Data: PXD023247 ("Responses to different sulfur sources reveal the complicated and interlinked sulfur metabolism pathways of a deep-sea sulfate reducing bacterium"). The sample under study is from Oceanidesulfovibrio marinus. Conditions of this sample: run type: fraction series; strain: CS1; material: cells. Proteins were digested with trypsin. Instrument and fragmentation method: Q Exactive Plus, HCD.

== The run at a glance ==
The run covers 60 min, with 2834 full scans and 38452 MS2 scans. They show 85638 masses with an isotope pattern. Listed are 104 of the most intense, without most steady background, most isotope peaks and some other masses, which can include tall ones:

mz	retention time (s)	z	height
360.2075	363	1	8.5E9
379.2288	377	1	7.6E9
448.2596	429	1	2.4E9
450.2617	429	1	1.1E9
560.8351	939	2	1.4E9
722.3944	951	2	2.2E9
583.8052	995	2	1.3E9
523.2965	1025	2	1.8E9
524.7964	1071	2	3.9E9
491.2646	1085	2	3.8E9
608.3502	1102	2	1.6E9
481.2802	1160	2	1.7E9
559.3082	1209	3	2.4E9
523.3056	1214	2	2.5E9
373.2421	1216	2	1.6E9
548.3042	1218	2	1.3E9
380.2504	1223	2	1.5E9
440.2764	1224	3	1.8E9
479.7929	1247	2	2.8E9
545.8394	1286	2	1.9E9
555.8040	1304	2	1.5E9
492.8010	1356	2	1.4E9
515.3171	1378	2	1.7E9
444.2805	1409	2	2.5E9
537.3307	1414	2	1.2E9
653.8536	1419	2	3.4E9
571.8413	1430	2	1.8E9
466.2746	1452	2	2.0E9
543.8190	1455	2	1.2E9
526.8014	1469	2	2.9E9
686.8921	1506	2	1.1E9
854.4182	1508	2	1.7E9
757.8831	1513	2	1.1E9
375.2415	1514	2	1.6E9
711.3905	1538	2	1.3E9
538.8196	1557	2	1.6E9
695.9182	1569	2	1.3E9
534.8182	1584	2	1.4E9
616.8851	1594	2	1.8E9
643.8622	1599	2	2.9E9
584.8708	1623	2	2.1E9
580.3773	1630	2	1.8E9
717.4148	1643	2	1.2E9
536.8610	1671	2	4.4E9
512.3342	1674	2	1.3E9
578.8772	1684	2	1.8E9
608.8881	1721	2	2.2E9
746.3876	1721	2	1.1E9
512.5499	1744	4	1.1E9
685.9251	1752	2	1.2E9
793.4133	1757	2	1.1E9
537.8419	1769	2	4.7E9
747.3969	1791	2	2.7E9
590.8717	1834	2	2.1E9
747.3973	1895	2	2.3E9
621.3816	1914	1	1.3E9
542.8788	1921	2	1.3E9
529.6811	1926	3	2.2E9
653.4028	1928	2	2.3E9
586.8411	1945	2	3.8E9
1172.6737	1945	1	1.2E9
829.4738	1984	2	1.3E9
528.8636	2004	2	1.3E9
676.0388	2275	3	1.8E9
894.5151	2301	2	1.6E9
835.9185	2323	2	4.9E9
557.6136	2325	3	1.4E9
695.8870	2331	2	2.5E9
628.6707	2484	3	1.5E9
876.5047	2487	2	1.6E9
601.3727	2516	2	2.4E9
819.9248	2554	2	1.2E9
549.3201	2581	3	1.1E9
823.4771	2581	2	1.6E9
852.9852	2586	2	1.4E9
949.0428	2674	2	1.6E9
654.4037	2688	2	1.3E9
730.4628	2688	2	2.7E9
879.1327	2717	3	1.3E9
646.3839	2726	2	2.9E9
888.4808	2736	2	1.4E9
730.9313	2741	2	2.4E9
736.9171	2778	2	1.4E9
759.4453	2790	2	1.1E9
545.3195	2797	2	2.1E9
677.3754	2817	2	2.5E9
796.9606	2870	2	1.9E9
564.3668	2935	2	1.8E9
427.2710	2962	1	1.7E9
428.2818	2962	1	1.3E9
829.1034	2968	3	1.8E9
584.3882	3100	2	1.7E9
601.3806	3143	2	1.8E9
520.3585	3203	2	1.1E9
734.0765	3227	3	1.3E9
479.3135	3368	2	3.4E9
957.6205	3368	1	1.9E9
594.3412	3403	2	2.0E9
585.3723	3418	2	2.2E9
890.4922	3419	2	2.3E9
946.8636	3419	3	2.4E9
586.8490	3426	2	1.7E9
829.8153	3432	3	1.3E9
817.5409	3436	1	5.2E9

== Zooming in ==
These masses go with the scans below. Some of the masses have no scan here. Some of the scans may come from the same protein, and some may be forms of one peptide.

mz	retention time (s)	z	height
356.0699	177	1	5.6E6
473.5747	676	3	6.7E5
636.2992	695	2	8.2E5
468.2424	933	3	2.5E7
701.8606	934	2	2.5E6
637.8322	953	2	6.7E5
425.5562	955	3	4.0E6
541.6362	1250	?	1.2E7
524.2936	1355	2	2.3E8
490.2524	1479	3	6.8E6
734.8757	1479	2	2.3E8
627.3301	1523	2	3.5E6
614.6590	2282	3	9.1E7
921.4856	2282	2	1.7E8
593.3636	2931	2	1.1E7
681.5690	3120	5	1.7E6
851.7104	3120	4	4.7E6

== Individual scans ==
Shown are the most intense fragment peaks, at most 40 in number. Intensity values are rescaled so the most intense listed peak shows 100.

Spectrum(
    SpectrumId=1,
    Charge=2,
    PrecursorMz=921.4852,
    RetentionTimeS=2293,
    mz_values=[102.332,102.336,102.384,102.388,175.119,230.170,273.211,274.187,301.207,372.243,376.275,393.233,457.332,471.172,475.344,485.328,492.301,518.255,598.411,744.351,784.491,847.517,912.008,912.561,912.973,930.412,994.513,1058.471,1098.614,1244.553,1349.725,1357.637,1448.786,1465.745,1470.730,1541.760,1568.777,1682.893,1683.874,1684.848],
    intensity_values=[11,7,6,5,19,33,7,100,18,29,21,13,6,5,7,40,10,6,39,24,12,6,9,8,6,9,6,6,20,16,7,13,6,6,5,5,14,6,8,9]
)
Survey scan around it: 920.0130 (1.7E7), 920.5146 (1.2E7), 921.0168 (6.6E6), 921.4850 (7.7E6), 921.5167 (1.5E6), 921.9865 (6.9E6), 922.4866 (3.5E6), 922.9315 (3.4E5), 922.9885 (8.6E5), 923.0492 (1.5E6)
Top candidate: [TMT6plex]-AAIIWQGEPEEDVR (secure)
Source protein: Acetyl-coenzyme A synthetase (acs, A0ABX6NI47)
Marked peaks:
175.119: y1
230.170: tag ion
273.211: a1
274.187: y2
301.207: b1
372.243: b2
457.332: a3
471.172: internal PEED
485.328: b3
518.255: y4
598.411: b4
744.351: y6
784.491: b5
912.973: precursor-NH3++
930.412: y8
1058.471: y9
1098.614: b8
1244.553: y10
1357.637: y11
1470.730: y12
1541.760: y13
1568.777: b12

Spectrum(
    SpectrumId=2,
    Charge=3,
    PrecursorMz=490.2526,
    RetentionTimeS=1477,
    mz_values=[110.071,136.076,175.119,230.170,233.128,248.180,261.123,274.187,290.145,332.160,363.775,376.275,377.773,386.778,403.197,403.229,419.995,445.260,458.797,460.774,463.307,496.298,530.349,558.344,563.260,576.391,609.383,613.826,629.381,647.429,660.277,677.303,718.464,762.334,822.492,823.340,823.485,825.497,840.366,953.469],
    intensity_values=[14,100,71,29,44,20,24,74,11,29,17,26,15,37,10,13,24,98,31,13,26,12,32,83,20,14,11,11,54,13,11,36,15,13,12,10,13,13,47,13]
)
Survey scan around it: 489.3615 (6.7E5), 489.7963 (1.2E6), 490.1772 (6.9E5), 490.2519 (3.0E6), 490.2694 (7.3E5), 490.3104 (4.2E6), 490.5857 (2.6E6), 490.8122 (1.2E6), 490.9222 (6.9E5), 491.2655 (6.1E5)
Top candidate: [TMT6plex]-TNIAYNC[Carbamidomethyl]LDR (secure)
Source protein: Acetyl-coenzyme A synthetase (acs, A0ABX6NI47)
Marked peaks:
136.076: immonium Y
175.119: y1
230.170: tag ion
290.145: y2
403.229: y3
445.260: b2
530.349: a3
558.344: b3
563.260: y4
629.381: b4
660.277: y5-NH3
677.303: y5
823.340: y6-NH3
840.366: y6

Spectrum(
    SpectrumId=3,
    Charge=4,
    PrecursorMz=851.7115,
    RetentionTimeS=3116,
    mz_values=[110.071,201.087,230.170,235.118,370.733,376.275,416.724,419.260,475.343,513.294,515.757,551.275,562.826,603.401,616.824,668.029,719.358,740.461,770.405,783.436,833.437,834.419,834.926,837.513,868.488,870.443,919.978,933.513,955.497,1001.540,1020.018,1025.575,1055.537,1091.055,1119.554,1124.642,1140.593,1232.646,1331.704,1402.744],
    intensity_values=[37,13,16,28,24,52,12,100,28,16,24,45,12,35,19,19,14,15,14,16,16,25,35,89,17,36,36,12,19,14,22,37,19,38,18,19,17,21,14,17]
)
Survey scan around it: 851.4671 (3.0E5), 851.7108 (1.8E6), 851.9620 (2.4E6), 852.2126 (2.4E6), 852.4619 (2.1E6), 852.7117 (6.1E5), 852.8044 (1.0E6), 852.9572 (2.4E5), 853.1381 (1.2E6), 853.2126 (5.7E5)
Top candidate: [TMT6plex]-MGTAEIESALVAHEAVAEAAVVGMPHQVK[TMT6plex] (secure)
Source protein: Acetyl-coenzyme A synthetase (acs, A0ABX6NI47)
Marked peaks:
110.071: immonium H
201.087: internal AE
230.170: tag ion
235.118: internal PH
370.733: y4++
376.275: y1
419.260: y5++
475.343: y2
513.294: y7++
562.826: y8++
603.401: y3
668.029: y17+++
719.358: b5
740.461: y4
770.405: b13++
783.436: y13++
834.926: b14++
837.513: y5
868.488: y15++
870.443: b15++
919.978: b16++
955.497: b17++
1001.540: y17++
1020.018: b18++
1025.575: y7
1055.537: b19++
1091.055: b20++
1119.554: b9
1124.642: y8
1140.593: b21++
1232.646: b10
1331.704: b11
1402.744: b12

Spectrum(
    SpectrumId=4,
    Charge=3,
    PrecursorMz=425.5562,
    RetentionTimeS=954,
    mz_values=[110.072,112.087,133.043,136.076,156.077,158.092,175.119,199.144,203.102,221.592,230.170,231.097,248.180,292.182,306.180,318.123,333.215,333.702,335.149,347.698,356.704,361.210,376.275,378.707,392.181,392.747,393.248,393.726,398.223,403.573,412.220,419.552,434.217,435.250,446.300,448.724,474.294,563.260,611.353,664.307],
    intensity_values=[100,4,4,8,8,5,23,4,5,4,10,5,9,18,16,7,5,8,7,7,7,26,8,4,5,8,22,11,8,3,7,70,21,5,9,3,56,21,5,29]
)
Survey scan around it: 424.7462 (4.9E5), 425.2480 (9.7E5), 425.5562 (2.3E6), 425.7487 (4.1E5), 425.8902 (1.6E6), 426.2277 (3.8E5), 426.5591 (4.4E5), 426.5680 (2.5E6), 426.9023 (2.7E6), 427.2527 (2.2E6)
Top candidate: [TMT6plex]-MLHTEVC[Carbamidomethyl]R (secure)
Source protein: Acetyl-coenzyme A synthetase (acs, A0ABX6NI47)
Marked peaks:
110.072: immonium H
112.087: immonium R-NH3
133.043: immonium C(cam)
158.092: y1-NH3
175.119: y1
203.102: internal TE-CO
230.170: tag ion
231.097: internal TE
306.180: b3++
318.123: y2-NH3
333.215: a1
335.149: y2
347.698: b4-H2O++
356.704: b4++
361.210: b1
392.181: y6-H2O++
412.220: b5-H2O++
419.552: precursor-H2O+++
434.217: y3
446.300: a2
448.724: y7-H2O++
474.294: b2
563.260: y4
611.353: b3
664.307: y5

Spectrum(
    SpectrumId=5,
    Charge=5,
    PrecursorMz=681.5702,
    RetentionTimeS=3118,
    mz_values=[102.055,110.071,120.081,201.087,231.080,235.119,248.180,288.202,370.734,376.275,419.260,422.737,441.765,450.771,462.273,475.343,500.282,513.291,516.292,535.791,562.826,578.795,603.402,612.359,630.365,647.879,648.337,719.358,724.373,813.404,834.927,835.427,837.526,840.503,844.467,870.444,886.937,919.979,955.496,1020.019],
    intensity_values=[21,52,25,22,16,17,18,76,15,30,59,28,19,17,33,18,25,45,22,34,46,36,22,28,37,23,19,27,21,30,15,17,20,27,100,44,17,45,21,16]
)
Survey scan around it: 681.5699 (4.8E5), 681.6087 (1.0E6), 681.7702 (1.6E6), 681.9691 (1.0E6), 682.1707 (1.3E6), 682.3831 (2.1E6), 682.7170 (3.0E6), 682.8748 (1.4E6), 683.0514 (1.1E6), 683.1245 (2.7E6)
Same neutral mass as scan 3, at another charge and at about the same time. Recurring here: scan 3's b18++, y1, y2, y3, y4++, y5++, y7++ and y8++.
Top candidate: [TMT6plex]-MGTAEIESALVAHEAVAEAAVVGMPHQVK[TMT6plex] (secure)
Source protein: Acetyl-coenzyme A synthetase (acs, A0ABX6NI47)
Marked peaks:
102.055: immonium E
110.071: immonium H
201.087: internal AE
235.119: internal PH
370.734: y4++
376.275: y1
419.260: y5++
475.343: y2
513.291: y7++
562.826: y8++
603.402: y3
612.359: y9++
647.879: y10++
719.358: b5
834.927: b14++
835.427: b14++ 13C
870.444: b15++
919.979: b16++
955.496: b17++
1020.019: b18++

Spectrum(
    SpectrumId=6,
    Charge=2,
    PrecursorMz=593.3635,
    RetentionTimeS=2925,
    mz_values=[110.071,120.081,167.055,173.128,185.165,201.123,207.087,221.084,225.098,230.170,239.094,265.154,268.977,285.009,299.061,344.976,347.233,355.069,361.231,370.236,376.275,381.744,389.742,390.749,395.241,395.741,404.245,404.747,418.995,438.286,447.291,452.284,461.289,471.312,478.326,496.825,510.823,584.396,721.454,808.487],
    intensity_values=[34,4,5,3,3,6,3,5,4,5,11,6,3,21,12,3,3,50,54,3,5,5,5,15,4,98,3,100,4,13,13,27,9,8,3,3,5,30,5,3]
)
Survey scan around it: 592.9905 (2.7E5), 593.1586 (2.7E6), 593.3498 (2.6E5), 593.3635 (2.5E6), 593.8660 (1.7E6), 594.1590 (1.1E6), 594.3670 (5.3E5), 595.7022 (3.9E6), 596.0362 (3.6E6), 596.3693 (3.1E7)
Top candidate: [TMT6plex]-IGAIHSIVF (probable)
Source protein: Acetyl-coenzyme A synthetase (acs, A0ABX6NI47)
Marked peaks:
110.071: immonium H
120.081: immonium F
173.128: internal SI-CO
201.123: internal SI
207.087: internal HS-H2O
225.098: internal HS
230.170: tag ion
265.154: y2
361.231: b5++
395.741: b6-H2O++
404.747: b6++
452.284: b7-H2O++
461.289: b7++
471.312: b3
510.823: b8++
584.396: b4
721.454: b5
808.487: b6

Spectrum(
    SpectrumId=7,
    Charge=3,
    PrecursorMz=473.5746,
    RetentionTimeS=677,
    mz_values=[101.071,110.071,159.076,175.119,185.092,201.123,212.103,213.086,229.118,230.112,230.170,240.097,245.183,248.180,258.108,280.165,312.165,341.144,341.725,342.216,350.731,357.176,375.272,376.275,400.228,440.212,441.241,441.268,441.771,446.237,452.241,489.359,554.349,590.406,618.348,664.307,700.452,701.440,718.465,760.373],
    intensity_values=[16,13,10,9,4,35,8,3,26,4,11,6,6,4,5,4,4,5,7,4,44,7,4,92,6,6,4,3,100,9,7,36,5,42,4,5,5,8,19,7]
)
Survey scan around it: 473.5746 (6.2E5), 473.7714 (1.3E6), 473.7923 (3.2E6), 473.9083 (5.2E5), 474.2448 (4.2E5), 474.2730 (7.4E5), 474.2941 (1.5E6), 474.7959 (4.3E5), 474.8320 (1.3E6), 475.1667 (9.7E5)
Top candidate: no peptide assigned

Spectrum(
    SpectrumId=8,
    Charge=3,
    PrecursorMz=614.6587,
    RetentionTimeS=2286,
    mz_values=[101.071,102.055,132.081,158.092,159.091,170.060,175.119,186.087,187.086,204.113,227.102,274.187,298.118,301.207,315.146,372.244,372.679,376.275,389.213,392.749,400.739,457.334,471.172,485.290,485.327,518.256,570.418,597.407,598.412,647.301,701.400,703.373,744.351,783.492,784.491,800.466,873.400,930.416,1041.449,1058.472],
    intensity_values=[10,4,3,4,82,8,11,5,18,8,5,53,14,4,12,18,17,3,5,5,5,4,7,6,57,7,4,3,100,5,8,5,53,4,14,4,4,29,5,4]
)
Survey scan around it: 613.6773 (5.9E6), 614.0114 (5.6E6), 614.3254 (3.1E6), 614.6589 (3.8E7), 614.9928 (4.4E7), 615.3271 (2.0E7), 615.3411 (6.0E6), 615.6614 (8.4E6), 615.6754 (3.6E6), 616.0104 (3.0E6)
The same neutral mass as scan 1, in a different charge state and at about the same time. Recurring here: scan 1's b4, b5, y1, y2, y4, y6, y8 and y9.
Top candidate: [TMT6plex]-AAIIWQGEPEEDVR (secure)
Source protein: Acetyl-coenzyme A synthetase (acs, A0ABX6NI47)
Marked peaks:
101.071: immonium Q
102.055: immonium E
158.092: y1-NH3
159.091: immonium W
175.119: y1
186.087: internal QG
227.102: internal EP
274.187: y2
301.207: b1
315.146: y5-H2O++
372.244: b2
372.679: y6++
389.213: y3
457.334: a3
471.172: internal PEED
485.327: b3
518.256: y4
570.418: a4
598.412: b4
647.301: y5
744.351: y6
784.491: b5
873.400: y7
930.416: y8
1041.449: y9-NH3
1058.472: y9

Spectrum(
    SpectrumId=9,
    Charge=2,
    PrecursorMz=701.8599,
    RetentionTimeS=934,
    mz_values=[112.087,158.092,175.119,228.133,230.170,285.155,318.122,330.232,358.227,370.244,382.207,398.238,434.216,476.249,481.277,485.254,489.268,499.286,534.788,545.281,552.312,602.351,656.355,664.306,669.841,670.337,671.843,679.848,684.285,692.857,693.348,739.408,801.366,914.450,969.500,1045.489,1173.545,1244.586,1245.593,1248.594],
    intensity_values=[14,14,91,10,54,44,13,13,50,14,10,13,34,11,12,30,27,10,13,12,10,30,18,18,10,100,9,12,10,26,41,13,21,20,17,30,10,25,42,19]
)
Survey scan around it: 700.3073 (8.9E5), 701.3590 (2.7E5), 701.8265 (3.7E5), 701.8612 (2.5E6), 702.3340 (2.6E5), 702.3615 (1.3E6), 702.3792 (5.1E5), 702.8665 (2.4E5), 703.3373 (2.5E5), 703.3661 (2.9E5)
Compared with scan 4, this peptide measures about 128.06 Da heavier. Shared peaks include scan 4's y1, y3 and y5. Shifted by that mass: that scan's b1 to 489.268 (b2 here), b2 to 602.351 (b3 here), b3 to 739.408 (b4 here).
Top candidate: [TMT6plex]-QMLHTEVC[Carbamidomethyl]R (secure)
Source protein: Acetyl-coenzyme A synthetase (acs, A0ABX6NI47)
Marked peaks:
112.087: immonium R-NH3
158.092: y1-NH3
175.119: y1
230.170: tag ion
318.122: y2-NH3
330.232: a1
358.227: b1
434.216: y3
476.249: b6-H2O++
485.254: b6++
489.268: b2
534.788: b7++
602.351: b3
664.306: y5
692.857: precursor-H2O++
693.348: precursor-NH3++
739.408: b4
801.366: y6
914.450: y7
969.500: b6
1045.489: y8

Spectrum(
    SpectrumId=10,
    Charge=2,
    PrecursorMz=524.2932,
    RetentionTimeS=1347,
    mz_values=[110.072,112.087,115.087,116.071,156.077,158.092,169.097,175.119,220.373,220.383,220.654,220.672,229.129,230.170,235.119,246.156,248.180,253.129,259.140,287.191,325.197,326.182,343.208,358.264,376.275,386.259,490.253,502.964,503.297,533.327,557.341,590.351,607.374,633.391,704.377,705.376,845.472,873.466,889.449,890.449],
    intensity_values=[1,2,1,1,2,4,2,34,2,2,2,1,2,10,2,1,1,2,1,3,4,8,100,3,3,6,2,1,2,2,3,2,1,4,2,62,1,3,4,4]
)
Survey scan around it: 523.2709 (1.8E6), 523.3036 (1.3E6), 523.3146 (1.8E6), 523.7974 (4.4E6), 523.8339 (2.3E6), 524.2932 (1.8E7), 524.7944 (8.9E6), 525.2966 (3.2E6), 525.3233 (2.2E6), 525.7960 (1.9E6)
Top candidate: [TMT6plex]-GVFGDPAR (secure)
Source protein: Acetyl-coenzyme A synthetase (acs, A0ABX6NI47)
Marked peaks:
112.087: immonium R-NH3
158.092: y1-NH3
169.097: internal PA
175.119: y1
229.129: y2-NH3
230.170: tag ion
246.156: y2
287.191: b1
325.197: y3-H2O
326.182: y3-NH3
343.208: y3
358.264: a2
386.259: b2
533.327: b3
590.351: b4
705.376: b5
845.472: a7
873.466: b7

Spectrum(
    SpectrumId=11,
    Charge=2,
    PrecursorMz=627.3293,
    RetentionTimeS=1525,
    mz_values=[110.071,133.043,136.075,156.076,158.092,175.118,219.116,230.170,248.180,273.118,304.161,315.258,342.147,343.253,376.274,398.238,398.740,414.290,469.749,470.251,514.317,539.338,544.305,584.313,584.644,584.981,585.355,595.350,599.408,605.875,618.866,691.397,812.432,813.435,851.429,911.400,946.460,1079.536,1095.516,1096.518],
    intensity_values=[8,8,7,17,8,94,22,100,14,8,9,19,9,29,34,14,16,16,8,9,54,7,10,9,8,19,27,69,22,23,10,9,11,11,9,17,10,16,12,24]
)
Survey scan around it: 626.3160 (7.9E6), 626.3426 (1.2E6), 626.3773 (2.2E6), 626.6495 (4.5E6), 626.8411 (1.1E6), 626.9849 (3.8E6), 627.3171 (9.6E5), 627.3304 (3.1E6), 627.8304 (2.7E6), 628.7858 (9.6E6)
Compared with scan 2, this peptide measures about 215.09 Da lighter. Recurring here: that scan's y1. Moved by the same mass: scan 2's b3 to 343.253 (b1 here), b4 to 414.290 (b2 here).
Top candidate: [TMT6plex]-IAYNC[Carbamidomethyl]LDR (secure)
Source protein: Acetyl-coenzyme A synthetase (acs, A0ABX6NI47)
Marked peaks:
133.043: immonium C(cam)
136.075: immonium Y
158.092: y1-NH3
175.118: y1
230.170: tag ion
273.118: y2-NH3
315.258: a1
343.253: b1
414.290: b2
691.397: b4
851.429: b5
911.400: y7
1079.536: b7

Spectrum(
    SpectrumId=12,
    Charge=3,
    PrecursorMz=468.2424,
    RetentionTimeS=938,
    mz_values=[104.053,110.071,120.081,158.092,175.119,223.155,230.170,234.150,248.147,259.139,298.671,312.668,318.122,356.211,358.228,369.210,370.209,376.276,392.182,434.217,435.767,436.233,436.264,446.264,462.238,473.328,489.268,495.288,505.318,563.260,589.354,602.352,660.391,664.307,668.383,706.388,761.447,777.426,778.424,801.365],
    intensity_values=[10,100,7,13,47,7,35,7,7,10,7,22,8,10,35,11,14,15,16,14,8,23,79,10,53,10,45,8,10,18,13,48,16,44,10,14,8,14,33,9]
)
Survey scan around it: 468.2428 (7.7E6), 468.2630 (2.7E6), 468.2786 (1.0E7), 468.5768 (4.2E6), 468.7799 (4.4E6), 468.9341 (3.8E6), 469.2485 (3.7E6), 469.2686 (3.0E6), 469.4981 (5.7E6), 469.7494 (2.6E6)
Same neutral mass as scan 9, in a different charge state and at about the same time. The peaks in common include that scan's b1, b2, b3, y1, y3, y5 and y6.
Top candidate: [TMT6plex]-QMLHTEVC[Carbamidomethyl]R (secure)
Source protein: Acetyl-coenzyme A synthetase (acs, A0ABX6NI47)
Marked peaks:
104.053: immonium M
110.071: immonium H
158.092: y1-NH3
175.119: y1
230.170: tag ion
318.122: y2-NH3
358.228: b1
370.209: b4++
392.182: y6-H2O++
434.217: y3
462.238: precursor-H2O+++
489.268: b2
563.260: y4
602.352: b3
664.307: y5
801.365: y6

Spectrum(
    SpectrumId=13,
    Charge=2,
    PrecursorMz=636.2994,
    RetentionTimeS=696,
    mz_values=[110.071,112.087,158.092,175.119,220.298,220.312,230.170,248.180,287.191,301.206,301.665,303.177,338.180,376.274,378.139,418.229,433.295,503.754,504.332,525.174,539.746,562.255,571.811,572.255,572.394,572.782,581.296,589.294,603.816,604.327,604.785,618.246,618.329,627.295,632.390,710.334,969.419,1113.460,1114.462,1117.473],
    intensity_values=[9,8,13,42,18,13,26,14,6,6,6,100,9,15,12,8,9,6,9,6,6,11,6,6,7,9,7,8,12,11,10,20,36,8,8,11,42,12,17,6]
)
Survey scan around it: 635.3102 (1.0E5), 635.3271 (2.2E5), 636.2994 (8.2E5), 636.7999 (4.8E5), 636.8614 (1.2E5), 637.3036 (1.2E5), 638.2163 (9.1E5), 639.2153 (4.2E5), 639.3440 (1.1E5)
Top candidate: [TMT6plex]-GMYESGDGAR (secure)
Source protein: Acetyl-coenzyme A synthetase (acs, A0ABX6NI47)
Marked peaks:
112.087: immonium R-NH3
158.092: y1-NH3
175.119: y1
230.170: tag ion
287.191: b1
303.177: y3
418.229: b2
562.255: y6
581.296: b3
627.295: precursor-H2O++
710.334: b4
969.419: b7

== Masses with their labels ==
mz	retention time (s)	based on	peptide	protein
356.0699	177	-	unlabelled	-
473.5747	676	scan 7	unlabelled	-
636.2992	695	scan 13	[TMT6plex]-GMYESGDGAR	acs
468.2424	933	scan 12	[TMT6plex]-QMLHTEVC[Carbamidomethyl]R	acs
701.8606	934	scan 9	[TMT6plex]-QMLHTEVC[Carbamidomethyl]R	acs
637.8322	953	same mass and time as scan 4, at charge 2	[TMT6plex]-MLHTEVC[Carbamidomethyl]R	acs
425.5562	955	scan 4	[TMT6plex]-MLHTEVC[Carbamidomethyl]R	acs
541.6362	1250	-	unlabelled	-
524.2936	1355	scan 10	[TMT6plex]-GVFGDPAR	acs
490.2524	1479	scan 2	[TMT6plex]-TNIAYNC[Carbamidomethyl]LDR	acs
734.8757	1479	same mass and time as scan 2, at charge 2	[TMT6plex]-TNIAYNC[Carbamidomethyl]LDR	acs
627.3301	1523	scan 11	[TMT6plex]-IAYNC[Carbamidomethyl]LDR	acs
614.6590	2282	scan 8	[TMT6plex]-AAIIWQGEPEEDVR	acs
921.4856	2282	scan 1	[TMT6plex]-AAIIWQGEPEEDVR	acs
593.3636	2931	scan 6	[TMT6plex]-IGAIHSIVF	acs
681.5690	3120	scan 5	[TMT6plex]-MGTAEIESALVAHEAVAEAAVVGMPHQVK[TMT6plex]	acs
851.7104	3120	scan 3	[TMT6plex]-MGTAEIESALVAHEAVAEAAVVGMPHQVK[TMT6plex]	acs

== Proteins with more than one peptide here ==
- Scans 1, 2, 3, 4, 5, 6, 8, 9, 10, 11, 12 and 13: 9 peptides of Acetyl-coenzyme A synthetase (acs, A0ABX6NI47). These scans cover residues 84-93, 103-116, 121-129, 165-173, 486-493, 504-513 and 537-565 of its 663 residues.